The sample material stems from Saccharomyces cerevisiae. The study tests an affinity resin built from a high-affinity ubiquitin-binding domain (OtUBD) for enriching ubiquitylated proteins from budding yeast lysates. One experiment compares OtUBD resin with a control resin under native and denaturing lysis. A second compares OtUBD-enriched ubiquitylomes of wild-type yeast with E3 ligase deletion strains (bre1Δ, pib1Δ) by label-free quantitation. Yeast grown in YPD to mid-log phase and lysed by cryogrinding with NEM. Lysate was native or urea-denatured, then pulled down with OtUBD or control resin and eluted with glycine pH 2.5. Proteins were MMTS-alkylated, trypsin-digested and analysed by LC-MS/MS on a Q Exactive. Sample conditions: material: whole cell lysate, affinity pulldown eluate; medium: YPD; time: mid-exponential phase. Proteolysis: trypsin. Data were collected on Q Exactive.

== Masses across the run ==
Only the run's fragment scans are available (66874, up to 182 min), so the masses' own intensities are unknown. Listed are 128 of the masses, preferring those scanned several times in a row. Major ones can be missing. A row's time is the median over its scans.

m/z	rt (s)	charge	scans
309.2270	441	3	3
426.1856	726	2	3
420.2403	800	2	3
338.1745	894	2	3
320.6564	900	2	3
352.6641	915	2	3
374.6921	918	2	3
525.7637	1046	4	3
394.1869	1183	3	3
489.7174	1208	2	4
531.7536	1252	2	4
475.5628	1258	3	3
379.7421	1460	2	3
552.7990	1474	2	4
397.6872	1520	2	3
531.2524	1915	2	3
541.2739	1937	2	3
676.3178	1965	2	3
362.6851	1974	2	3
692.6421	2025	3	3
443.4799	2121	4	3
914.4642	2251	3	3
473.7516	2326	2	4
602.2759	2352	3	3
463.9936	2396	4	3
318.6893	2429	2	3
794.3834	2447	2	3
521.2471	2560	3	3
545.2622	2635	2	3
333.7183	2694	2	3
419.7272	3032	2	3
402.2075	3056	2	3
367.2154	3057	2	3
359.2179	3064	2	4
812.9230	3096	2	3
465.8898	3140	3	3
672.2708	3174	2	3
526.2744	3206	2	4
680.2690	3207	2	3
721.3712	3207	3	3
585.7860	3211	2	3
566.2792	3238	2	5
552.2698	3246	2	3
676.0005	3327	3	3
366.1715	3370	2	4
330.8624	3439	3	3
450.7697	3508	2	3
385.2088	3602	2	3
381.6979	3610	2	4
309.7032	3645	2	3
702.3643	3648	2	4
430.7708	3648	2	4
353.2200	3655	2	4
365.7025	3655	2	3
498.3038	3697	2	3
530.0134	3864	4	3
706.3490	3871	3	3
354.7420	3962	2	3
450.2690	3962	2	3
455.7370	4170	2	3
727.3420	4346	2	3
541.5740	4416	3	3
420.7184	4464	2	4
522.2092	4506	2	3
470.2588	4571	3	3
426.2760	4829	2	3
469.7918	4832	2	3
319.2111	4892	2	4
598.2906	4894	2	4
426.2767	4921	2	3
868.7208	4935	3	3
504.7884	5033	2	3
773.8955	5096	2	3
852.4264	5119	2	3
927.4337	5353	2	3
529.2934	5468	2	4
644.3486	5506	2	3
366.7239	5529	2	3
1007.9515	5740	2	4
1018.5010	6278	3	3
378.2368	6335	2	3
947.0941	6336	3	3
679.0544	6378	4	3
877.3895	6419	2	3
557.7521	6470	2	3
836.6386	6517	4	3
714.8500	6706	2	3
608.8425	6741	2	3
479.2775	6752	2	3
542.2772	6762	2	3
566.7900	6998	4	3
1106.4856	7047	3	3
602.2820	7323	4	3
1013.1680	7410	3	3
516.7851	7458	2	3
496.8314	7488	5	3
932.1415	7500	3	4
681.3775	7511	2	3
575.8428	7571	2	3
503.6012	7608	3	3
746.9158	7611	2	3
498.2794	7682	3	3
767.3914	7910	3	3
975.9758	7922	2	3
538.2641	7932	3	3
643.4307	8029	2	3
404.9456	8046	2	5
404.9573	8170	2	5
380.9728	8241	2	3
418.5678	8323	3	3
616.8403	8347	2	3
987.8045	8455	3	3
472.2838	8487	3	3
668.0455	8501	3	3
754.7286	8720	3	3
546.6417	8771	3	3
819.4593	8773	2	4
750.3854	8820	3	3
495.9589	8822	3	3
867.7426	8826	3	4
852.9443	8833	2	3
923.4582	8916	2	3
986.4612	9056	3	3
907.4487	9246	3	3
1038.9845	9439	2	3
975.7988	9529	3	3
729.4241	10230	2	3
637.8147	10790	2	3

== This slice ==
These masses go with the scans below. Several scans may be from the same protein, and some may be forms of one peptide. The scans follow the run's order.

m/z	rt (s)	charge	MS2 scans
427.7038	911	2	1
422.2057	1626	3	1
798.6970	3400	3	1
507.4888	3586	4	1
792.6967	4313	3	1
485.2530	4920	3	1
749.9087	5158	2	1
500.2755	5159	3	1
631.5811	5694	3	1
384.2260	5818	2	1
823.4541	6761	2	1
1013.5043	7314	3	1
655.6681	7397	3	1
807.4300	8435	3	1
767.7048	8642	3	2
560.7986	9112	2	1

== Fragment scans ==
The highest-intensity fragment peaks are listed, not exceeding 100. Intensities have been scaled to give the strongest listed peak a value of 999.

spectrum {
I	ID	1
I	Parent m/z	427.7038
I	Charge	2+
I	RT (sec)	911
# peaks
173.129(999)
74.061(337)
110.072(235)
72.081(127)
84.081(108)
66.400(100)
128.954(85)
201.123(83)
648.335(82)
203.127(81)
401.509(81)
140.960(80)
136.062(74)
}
Proposed sequence: LSSDYNR - low, 60%
Source protein: Probable ATP-dependent permease (ADP1, P25371), if the peptide is right
Labelled peaks: 173.129 -> a2, 201.123 -> b2

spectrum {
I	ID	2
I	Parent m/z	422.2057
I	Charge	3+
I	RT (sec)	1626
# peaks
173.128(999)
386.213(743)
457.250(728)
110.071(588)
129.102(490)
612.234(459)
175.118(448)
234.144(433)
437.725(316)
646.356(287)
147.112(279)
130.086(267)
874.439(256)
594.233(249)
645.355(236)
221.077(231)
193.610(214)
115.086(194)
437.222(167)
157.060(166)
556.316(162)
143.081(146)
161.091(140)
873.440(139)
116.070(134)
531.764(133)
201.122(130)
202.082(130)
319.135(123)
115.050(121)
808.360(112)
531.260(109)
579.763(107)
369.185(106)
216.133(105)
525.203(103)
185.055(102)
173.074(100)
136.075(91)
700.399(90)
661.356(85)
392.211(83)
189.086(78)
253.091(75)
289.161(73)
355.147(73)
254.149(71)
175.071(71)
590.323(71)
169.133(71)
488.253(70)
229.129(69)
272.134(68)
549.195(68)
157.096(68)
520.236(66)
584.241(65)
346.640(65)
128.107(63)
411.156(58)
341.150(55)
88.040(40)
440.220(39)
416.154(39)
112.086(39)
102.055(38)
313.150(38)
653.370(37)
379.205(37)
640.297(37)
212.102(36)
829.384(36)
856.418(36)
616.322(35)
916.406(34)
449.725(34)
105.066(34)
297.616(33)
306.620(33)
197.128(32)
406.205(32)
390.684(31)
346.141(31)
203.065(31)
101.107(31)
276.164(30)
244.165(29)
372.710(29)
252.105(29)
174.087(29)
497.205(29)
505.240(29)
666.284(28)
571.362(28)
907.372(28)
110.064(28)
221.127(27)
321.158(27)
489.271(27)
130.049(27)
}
Proposed sequence: DSAHNSPVAPNR - high, 99%
Source protein: Chitin synthase 2 (CHS2, P14180)
Labelled peaks: 386.213 -> y3, 457.250 -> y4, 110.071 -> Imm-H, 612.234 -> b6, 175.118 -> y1, 193.610 -> y3^2, 556.316 -> y5, 808.360 -> b8, 369.185 -> y3-NH3, 525.203 -> b5, 185.055 -> b2-H2O, 289.161 -> y2, 355.147 -> b7^2, 175.071 -> a2, 229.129 -> y4^2, 272.134 -> y2-NH3, 584.241 -> a6, 411.156 -> b4, 88.040 -> a1, 440.220 -> y4-NH3, 112.086 -> Imm-R-NH3, 653.370 -> y6, 297.616 -> b6-H2O^2, 306.620 -> b6^2, 346.141 -> b7-H2O^2, 203.065 -> b2, 497.205 -> a5

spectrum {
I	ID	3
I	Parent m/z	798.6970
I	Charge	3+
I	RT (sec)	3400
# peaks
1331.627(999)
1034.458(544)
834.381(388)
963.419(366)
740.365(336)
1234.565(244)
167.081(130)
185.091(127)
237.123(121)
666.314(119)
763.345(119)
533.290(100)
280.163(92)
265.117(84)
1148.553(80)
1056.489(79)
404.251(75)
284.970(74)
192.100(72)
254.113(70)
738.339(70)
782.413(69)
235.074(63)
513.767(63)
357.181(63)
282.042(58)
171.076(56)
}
Proposed sequence: YTM[+15.9949]STTSTTAPSLAEADDEKEK via the M+2 peak - fairly high, 90%
Source protein: Chitin synthase 2 (CHS2, P14180)
Labelled peaks: 1331.627 -> y12, 1034.458 -> y9, 834.381 -> y7, 963.419 -> y8, 1234.565 -> y11, 167.081 -> int PS-H2O, 185.091 -> int PS, 237.123 -> a2, 666.314 -> y12^2, 763.345 -> y6, 533.290 -> y4, 265.117 -> b2, 404.251 -> y3, 235.074 -> int M[+15.9949]S

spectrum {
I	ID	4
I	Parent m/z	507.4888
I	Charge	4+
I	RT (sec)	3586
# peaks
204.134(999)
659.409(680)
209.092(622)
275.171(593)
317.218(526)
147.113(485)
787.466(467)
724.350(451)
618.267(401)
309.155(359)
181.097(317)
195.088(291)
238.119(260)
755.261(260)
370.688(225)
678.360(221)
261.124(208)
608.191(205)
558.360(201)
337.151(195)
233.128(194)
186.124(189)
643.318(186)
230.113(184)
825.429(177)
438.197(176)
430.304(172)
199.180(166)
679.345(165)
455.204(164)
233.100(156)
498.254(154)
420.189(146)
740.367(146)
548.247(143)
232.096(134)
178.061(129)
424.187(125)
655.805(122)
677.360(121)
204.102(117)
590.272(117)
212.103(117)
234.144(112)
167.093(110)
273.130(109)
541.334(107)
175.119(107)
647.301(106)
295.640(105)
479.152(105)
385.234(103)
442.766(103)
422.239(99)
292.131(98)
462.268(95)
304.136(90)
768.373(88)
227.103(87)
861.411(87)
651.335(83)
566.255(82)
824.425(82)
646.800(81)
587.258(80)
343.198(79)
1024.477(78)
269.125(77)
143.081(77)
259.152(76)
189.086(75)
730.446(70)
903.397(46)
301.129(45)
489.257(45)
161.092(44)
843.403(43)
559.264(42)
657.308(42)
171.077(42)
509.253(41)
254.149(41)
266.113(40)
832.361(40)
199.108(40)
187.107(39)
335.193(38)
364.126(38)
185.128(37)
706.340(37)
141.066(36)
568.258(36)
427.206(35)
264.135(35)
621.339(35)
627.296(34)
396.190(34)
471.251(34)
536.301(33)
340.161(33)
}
Proposed sequence: GHPYYVGTQYHPEYTSK - high, 99%
Source protein: CTP synthase 2 (URA8, P38627)
Labelled peaks: 147.113 -> y1, 724.350 -> y6, 618.267 -> b5, 195.088 -> b2, 455.204 -> b4, 498.254 -> y4, 424.187 -> int PYY, 655.805 -> y11^2, 590.272 -> a5, 234.144 -> y2, 167.093 -> a2, 647.301 -> y11-H2O^2 13C, 861.411 -> y7, 646.800 -> y11-H2O^2, 1024.477 -> y8, 843.403 -> y7-H2O, 657.308 -> y16^3, 335.193 -> y3, 706.340 -> y6-H2O, 568.258 -> y9-NH3^2, 427.206 -> a4, 627.296 -> y5
Probable second peptide in the scan: EPGATQILGK (2+, m/z 507.29): 204.134 -> y2, 227.103 -> b2, 317.218 -> y3, 430.304 -> y4, 558.360 -> y5, 659.409 -> y6, 730.446 -> y7, 787.466 -> y8

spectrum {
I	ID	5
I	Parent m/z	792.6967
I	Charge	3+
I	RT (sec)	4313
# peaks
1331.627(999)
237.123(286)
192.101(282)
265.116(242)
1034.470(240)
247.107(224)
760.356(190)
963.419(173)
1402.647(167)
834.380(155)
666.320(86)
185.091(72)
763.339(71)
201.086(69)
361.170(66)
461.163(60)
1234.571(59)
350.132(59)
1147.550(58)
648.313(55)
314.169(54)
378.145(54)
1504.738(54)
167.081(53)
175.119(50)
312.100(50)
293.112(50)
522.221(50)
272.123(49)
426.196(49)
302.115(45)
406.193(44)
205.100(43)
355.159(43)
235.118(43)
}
Proposed sequence: YTMSTTSTTAPSLAEADDEKEK - fairly high, 90%
Source protein: Chitin synthase 2 (CHS2, P14180)
Labelled peaks: 1331.627 -> y12, 237.123 -> a2, 265.116 -> b2, 1034.470 -> y9, 247.107 -> b2-H2O, 963.419 -> y8, 1402.647 -> y13, 834.380 -> y7, 666.320 -> y12^2, 185.091 -> int PS, 763.339 -> y6, 201.086 -> int AE, 361.170 -> int STTA, 1234.571 -> y11, 1147.550 -> y10, 648.313 -> y5, 314.169 -> int LAE, 378.145 -> b3-H2O, 167.081 -> int PS-H2O, 272.123 -> int AEA

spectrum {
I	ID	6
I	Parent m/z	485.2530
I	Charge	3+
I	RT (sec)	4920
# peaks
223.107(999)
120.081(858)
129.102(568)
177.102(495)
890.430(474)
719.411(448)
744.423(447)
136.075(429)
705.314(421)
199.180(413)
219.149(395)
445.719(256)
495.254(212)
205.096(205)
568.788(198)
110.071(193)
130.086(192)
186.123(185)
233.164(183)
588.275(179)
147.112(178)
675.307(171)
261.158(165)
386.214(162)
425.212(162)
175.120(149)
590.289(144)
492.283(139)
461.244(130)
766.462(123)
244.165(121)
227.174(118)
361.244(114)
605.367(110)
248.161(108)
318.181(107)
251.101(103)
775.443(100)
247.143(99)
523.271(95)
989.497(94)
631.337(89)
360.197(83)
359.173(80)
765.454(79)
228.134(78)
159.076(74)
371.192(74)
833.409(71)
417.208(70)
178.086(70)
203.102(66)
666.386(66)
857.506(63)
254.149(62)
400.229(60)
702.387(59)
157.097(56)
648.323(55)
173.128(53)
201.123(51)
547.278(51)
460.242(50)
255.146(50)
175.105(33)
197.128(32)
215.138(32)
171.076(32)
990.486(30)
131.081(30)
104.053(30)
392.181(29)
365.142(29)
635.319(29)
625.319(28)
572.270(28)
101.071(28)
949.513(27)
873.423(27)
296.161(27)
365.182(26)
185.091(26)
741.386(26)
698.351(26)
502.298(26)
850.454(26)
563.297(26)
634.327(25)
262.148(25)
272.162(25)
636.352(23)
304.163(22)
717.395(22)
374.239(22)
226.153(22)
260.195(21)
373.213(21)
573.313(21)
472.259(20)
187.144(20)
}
Proposed sequence: GFIFVGKDETGQR - high, 99%
Source protein: CTP synthase 2 (URA8, P38627)
Labelled peaks: 120.081 -> Imm-F, 177.102 -> a2, 890.430 -> y8, 705.314 -> y6, 445.719 -> y8^2, 495.254 -> y9^2, 205.096 -> b2, 568.788 -> y10^2, 175.120 -> y1, 590.289 -> y5, 461.244 -> y4, 318.181 -> b3, 989.497 -> y9, 360.197 -> y3, 833.409 -> y7, 417.208 -> y7^2, 101.071 -> Imm-Q, 304.163 -> int FVG

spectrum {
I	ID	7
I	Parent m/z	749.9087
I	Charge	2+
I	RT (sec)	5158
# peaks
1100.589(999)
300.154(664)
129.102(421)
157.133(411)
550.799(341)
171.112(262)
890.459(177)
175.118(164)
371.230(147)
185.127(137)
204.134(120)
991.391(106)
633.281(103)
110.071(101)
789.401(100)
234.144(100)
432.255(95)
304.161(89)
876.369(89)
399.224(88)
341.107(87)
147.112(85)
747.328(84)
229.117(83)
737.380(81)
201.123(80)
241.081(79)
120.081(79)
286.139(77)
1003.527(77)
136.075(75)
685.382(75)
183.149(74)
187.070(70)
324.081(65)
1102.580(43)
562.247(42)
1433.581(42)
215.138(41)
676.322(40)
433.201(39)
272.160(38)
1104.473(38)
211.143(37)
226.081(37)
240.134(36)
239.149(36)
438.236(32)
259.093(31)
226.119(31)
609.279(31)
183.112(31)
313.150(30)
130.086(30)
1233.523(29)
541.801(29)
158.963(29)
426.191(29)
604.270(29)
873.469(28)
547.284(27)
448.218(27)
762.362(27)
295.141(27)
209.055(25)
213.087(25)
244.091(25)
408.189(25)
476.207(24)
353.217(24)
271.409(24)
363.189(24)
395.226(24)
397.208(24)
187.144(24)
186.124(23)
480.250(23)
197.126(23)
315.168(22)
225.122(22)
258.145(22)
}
Proposed sequence: LGEVPLTLEDKER - high, 99%
Source protein: CTP synthase 2 (URA8, P38627)
Labelled peaks: 1100.589 -> y9, 300.154 -> b3, 550.799 -> y9^2, 171.112 -> b2, 890.459 -> y7, 175.118 -> y1, 371.230 -> a4, 789.401 -> y6, 432.255 -> y3, 304.161 -> y2, 399.224 -> b4, 229.117 -> int EV, 201.123 -> int EV-CO, 286.139 -> int GEV, 1003.527 -> y8, 183.149 -> int PL-CO, 187.070 -> int GE, 215.138 -> int LT, 676.322 -> y5, 272.160 -> a3, 211.143 -> int PL, 240.134 -> int KE-H2O, 547.284 -> y4, 187.144 -> int LT-CO, 197.126 -> int VP, 258.145 -> int KE
Probable second peptide in the scan: AIEEELKAEELDENAEEER (3+, m/z 749.34): 185.127 -> b2, 433.201 -> y3, 562.247 -> y4, 633.281 -> y5, 747.328 -> y6, 876.369 -> y7, 991.391 -> y8, 1104.473 -> y9, 1233.523 -> y10

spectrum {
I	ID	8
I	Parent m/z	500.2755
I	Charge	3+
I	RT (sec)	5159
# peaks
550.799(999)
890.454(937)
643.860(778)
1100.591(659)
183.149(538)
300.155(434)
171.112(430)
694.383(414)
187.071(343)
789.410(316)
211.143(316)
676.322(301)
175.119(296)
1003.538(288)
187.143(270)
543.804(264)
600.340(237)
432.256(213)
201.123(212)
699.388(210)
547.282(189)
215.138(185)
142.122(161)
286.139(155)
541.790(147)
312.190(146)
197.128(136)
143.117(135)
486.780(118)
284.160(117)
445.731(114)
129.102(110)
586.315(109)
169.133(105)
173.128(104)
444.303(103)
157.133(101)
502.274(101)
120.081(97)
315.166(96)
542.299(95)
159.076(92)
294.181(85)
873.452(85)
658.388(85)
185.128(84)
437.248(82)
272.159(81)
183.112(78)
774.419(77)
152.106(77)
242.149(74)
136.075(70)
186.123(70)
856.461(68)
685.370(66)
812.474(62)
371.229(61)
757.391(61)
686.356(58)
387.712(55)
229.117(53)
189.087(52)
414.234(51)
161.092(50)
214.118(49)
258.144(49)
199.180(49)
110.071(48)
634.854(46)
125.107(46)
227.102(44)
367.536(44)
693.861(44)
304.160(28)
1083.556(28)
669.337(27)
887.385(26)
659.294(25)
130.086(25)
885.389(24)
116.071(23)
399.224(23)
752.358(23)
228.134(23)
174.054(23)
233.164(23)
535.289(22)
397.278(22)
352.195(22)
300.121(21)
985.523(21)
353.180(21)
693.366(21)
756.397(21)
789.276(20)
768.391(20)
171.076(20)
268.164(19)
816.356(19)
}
Same neutral mass as scan 7, in a different charge state and at about the same time. Shared peaks include that scan's y3, y4, y5, y6, y7, y8, y9 and y9^2.
Proposed sequence: LGEVPLTLEDKER - high, 99%
Source protein: CTP synthase 2 (URA8, P38627)
Labelled peaks: 550.799 -> y9^2, 890.454 -> y7, 1100.591 -> y9, 183.149 -> int PL-CO, 300.155 -> b3, 171.112 -> b2, 187.071 -> int GE, 789.410 -> y6, 211.143 -> int PL, 676.322 -> y5, 175.119 -> y1, 1003.538 -> y8, 187.143 -> int LT-CO, 600.340 -> y10^2, 432.256 -> y3, 201.123 -> int EV-CO, 547.282 -> y4, 215.138 -> int LT, 286.139 -> int GEV, 541.790 -> y9-H2O^2, 312.190 -> int PLT, 197.128 -> int VP, 143.117 -> a2, 445.731 -> y7^2, 169.133 -> int VP-CO, 502.274 -> y8^2, 159.076 -> int GE-CO, 294.181 -> int PLT-H2O, 272.159 -> a3, 371.229 -> a4, 229.117 -> int EV, 258.144 -> int KE, 304.160 -> y2, 1083.556 -> y9-NH3, 659.294 -> y5-NH3, 399.224 -> b4, 985.523 -> y8-H2O, 693.366 -> y12^2

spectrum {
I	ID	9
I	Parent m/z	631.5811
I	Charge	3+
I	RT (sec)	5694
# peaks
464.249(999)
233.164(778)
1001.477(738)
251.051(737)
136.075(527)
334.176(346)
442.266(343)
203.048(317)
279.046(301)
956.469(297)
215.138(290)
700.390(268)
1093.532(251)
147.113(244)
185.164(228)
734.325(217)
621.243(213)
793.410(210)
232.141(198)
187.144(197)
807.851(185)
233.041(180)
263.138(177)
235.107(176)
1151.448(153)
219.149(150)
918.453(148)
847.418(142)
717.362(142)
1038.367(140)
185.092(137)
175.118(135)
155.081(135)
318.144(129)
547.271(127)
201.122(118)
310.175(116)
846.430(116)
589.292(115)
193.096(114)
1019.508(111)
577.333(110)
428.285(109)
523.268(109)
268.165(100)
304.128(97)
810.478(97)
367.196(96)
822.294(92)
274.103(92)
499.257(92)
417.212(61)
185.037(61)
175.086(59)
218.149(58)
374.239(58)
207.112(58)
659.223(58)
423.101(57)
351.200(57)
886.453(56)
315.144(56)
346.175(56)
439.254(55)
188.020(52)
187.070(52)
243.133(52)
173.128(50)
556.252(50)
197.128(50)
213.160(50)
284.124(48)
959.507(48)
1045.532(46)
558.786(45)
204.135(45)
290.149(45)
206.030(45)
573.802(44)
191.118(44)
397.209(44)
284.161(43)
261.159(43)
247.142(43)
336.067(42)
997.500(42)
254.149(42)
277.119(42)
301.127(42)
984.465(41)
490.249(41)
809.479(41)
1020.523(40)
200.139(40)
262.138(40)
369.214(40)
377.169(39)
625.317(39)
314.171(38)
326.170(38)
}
Proposed sequence: C[+45.9877]ESGEC[+45.9877]VHYSEIPGYK - high, 99%
Source protein: Probable ATP-dependent permease (ADP1, P25371)
Labelled peaks: 464.249 -> y4, 251.051 -> a2, 136.075 -> Imm-Y, 279.046 -> b2, 956.469 -> y8, 1093.532 -> y9, 147.113 -> y1, 793.410 -> y7, 807.851 -> y14^2, 318.144 -> int PGY, 547.271 -> y9^2, 310.175 -> y2, 577.333 -> y5, 268.165 -> int IPG, 367.196 -> y3, 274.103 -> int ESG, 423.101 -> b4, 397.209 -> y7^2, 336.067 -> int GEC[+45.9877]

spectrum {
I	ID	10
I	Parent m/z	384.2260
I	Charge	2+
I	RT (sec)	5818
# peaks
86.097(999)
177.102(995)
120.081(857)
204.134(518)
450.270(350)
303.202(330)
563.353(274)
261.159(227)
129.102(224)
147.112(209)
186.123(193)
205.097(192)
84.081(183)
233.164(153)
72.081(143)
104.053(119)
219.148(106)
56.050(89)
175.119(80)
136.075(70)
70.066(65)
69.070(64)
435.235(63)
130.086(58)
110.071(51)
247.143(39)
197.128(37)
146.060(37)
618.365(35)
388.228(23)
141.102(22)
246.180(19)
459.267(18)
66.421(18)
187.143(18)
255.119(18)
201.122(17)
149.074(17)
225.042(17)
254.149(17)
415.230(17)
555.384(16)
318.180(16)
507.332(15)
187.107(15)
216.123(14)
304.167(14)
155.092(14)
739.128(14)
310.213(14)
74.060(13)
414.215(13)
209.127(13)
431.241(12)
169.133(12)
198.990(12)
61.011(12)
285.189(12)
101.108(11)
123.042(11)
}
Compared with scan 6, the neutral mass is about 686.30 Da lighter. The peaks in common include scan 6's b2 and b3. Moved by the same mass: scan 6's y7 to 147.112 (y1 here), y8 to 204.134 (y2 here), y9 to 303.202 (y3 here).
Proposed sequence: GFIFVGK - high, 99%
Source protein: CTP synthase 2 (URA8, P38627)
Labelled peaks: 86.097 -> Imm-L/I, 177.102 -> a2, 120.081 -> Imm-F, 204.134 -> y2, 450.270 -> y4, 303.202 -> y3, 563.353 -> y5, 261.159 -> int FI, 129.102 -> y1-H2O, 147.112 -> y1, 186.123 -> y2-H2O, 205.097 -> b2, 84.081 -> Imm-K-NH3, 233.164 -> int FI-CO, 72.081 -> Imm-V, 219.148 -> int FV-CO, 130.086 -> y1-NH3, 247.143 -> int FV, 318.180 -> b3, 187.107 -> y2-NH3, 304.167 -> int FVG, 285.189 -> y3-H2O, 101.108 -> Imm-K

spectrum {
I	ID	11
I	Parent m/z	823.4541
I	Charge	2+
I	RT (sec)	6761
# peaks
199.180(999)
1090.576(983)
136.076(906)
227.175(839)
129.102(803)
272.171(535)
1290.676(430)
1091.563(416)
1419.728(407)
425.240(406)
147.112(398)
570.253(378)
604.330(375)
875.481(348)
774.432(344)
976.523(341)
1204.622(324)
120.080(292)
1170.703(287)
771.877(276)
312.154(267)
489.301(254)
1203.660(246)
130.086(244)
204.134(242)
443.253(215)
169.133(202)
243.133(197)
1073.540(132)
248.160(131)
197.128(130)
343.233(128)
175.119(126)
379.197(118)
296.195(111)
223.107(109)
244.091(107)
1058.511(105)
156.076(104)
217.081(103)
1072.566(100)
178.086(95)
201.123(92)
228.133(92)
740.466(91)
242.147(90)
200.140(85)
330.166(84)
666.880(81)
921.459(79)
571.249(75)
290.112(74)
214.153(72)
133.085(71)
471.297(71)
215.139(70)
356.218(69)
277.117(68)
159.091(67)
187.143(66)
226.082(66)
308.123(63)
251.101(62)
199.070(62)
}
Proposed sequence: ILESINTTGIDQLTK - high, 99%
Source protein: Protein PEA2 (PEA2, P40091)
Labelled peaks: 199.180 -> a2, 1090.576 -> y10, 227.175 -> b2, 129.102 -> y1-H2O, 1290.676 -> y12, 1419.728 -> y13, 425.240 -> b4-H2O, 147.112 -> y1, 604.330 -> y5, 875.481 -> y8, 774.432 -> y7, 976.523 -> y9, 312.154 -> int LES-H2O, 489.301 -> y4, 1203.660 -> y11, 130.086 -> y1-NH3, 443.253 -> b4, 243.133 -> int LE, 1073.540 -> y10-NH3, 248.160 -> y2, 197.128 -> int LT-H2O, 343.233 -> y3-H2O, 244.091 -> int DQ, 217.081 -> int ES, 1072.566 -> y10-H2O, 201.123 -> int SI, 228.133 -> int IN, 242.147 -> int QL, 200.140 -> int IN-CO, 330.166 -> int LES, 214.153 -> int QL-CO, 471.297 -> y4-H2O, 215.139 -> int LT, 356.218 -> b3, 187.143 -> int LT-CO, 199.070 -> int ES-H2O

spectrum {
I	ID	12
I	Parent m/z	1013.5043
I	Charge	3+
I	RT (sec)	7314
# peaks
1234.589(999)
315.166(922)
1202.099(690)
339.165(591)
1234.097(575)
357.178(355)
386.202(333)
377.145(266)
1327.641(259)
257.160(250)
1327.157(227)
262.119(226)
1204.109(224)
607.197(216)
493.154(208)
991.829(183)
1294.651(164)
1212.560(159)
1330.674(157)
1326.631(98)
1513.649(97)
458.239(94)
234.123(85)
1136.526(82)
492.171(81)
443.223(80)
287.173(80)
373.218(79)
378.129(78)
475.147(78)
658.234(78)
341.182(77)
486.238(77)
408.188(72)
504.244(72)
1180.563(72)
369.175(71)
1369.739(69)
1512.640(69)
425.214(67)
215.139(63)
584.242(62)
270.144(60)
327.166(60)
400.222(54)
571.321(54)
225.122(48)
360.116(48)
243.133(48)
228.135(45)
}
Proposed sequence: unidentified

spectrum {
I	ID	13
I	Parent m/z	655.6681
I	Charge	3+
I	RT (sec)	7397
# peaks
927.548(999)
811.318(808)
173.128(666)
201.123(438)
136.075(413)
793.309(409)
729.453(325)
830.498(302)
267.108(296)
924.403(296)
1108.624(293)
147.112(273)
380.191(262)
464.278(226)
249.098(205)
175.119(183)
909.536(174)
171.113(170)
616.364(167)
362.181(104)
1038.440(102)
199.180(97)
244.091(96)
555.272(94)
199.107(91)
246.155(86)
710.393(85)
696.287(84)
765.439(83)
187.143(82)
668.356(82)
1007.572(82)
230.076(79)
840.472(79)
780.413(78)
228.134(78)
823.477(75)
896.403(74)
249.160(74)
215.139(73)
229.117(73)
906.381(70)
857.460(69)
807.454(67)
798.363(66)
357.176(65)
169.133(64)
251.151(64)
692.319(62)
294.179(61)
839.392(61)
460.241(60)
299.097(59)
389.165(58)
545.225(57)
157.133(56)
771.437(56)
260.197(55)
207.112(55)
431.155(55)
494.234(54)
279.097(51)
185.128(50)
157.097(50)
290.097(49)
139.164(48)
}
Proposed sequence: EHLNSDDLNPTLNELLK - high, 99%
Source protein: Protein PEA2 (PEA2, P40091)
Labelled peaks: 927.548 -> y8, 811.318 -> b7, 201.123 -> int DL-CO, 793.309 -> b7-H2O, 729.453 -> y6, 830.498 -> y7, 267.108 -> b2, 924.403 -> b8, 147.112 -> y1, 380.191 -> b3, 464.278 -> y8^2, 249.098 -> b2-H2O, 909.536 -> y8-H2O, 171.113 -> int PT-CO, 616.364 -> y5, 362.181 -> b3-H2O, 1038.440 -> b9, 244.091 -> int NE, 555.272 -> int PTLNE, 199.107 -> int PT, 696.287 -> b6, 187.143 -> y3^2, 668.356 -> int PTLNEL, 228.134 -> int LN, 896.403 -> a8, 215.139 -> int TL, 229.117 -> int DL, 906.381 -> b8-H2O, 357.176 -> int LNE, 251.151 -> int HL, 260.197 -> y2, 494.234 -> b4

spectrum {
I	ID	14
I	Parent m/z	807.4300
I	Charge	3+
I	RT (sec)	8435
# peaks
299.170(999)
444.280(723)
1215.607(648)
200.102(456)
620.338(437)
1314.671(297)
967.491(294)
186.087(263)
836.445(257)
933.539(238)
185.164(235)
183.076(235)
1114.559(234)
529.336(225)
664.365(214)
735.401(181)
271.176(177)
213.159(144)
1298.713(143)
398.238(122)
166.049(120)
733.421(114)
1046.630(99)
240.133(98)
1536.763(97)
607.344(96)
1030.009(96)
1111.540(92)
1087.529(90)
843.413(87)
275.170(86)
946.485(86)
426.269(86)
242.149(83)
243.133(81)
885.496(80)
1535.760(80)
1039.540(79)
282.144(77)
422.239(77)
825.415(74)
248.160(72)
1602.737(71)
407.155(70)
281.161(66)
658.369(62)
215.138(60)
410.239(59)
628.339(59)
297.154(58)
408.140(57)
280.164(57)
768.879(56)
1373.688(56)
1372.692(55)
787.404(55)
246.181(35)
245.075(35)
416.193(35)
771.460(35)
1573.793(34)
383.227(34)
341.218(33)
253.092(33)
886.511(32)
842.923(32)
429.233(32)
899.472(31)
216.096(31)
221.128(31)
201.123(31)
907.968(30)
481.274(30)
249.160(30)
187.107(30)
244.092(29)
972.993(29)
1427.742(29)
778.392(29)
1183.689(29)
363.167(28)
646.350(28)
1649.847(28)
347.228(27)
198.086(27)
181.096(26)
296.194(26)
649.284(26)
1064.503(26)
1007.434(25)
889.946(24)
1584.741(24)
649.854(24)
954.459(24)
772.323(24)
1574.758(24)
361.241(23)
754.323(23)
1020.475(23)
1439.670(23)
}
Proposed sequence: VLQSVLEIYDDEKN[+0.9840]IEPALTK via the M+2 peak - fairly high, 90%
Source protein: Protein farnesyltransferase subunit beta (RAM1, P22007)
Labelled peaks: 185.164 -> a2, 529.336 -> y5, 213.159 -> b2, 1536.763 -> y13, 946.485 -> y16^2, 1039.540 -> y18^2, 825.415 -> y14^2, 248.160 -> y2, 658.369 -> y6, 410.239 -> b4-H2O, 768.879 -> y13^2, 1373.688 -> y12, 771.460 -> y7, 341.218 -> b3, 1649.847 -> y14, 889.946 -> y15^2, 361.241 -> y3

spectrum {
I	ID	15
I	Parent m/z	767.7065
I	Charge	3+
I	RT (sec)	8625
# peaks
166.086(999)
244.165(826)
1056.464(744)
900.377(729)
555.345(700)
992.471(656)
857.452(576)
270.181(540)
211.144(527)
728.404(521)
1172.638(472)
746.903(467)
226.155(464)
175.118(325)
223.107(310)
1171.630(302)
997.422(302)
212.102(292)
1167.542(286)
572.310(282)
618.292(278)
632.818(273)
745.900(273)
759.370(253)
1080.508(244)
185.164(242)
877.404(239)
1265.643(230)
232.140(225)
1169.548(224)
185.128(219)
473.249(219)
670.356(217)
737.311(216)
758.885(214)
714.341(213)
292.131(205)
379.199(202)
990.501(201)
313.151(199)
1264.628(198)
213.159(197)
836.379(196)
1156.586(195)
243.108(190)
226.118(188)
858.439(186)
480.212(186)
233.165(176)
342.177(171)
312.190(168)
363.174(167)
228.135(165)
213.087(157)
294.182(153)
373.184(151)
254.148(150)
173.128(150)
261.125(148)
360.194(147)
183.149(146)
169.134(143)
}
Proposed sequence: VNQGSLDYLAALGVYQEDM[+15.9949]AK - fairly high, 90%
Source protein: Chitin synthase 2 (CHS2, P14180)
Labelled peaks: 1056.464 -> y9, 900.377 -> y7, 992.471 -> y9-CH4SO, 877.404 -> b8, 1169.548 -> y10, 737.311 -> y6, 714.341 -> b7, 836.379 -> y7-CH4SO, 480.212 -> y4, 342.177 -> b3

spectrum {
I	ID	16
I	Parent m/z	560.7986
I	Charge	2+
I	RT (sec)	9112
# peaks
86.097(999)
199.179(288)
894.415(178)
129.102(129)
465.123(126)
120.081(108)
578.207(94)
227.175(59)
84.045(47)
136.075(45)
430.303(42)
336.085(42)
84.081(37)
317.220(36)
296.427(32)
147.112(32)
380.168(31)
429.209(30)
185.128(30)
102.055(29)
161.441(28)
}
Proposed sequence: ILC[+45.9877]WELVAK - high, 98%
Source protein: Chitin synthase 2 (CHS2, P14180)
Labelled peaks: 86.097 -> Imm-L/I, 199.179 -> a2, 894.415 -> y7, 129.102 -> y1-H2O, 465.123 -> int C[+45.9877]WE, 578.207 -> int LC[+45.9877]WE, 227.175 -> b2, 84.045 -> Imm-E-H2O, 430.303 -> y4, 336.085 -> int C[+45.9877]W, 84.081 -> Imm-K-NH3, 317.220 -> y3, 147.112 -> y1, 429.209 -> int WEL, 102.055 -> Imm-E

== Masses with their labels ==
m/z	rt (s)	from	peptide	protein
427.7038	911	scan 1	LSSDYNR (uncertain)	ADP1, if the peptide is right
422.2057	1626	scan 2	DSAHNSPVAPNR	CHS2
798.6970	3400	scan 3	YTM[+15.9949]STTSTTAPSLAEADDEKEK via the M+2 peak	CHS2
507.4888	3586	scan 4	GHPYYVGTQYHPEYTSK	URA8
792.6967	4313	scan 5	YTMSTTSTTAPSLAEADDEKEK	CHS2
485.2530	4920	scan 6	GFIFVGKDETGQR	URA8
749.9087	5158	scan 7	LGEVPLTLEDKER	URA8
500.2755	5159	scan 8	LGEVPLTLEDKER	URA8
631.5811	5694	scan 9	C[+45.9877]ESGEC[+45.9877]VHYSEIPGYK	ADP1
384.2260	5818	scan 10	GFIFVGK	URA8
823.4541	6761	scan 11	ILESINTTGIDQLTK	PEA2
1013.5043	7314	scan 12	unknown	-
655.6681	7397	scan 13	EHLNSDDLNPTLNELLK	PEA2
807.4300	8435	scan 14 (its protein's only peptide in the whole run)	VLQSVLEIYDDEKN[+0.9840]IEPALTK via the M+2 peak	RAM1 (rests on one peptide)
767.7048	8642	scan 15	VNQGSLDYLAALGVYQEDM[+15.9949]AK	CHS2
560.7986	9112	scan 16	ILC[+45.9877]WELVAK	CHS2

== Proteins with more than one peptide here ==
- Scans 2, 3, 5, 15 and 16: 4 peptides of Chitin synthase 2 (CHS2, P14180). These scans cover residues 81-92, 155-176, 349-369 and 564-572 of its 963 residues.
- Scans 4, 6, 7, 8 and 10: 4 peptides of CTP synthase 2 (URA8, P38627). These scans cover residues 270-282, 507-519 and 527-543 of its 578 residues.
- Scans 11 and 13: 2 peptides of Protein PEA2 (PEA2, P40091). These scans cover residues 89-105 and 120-134 of its 420 residues.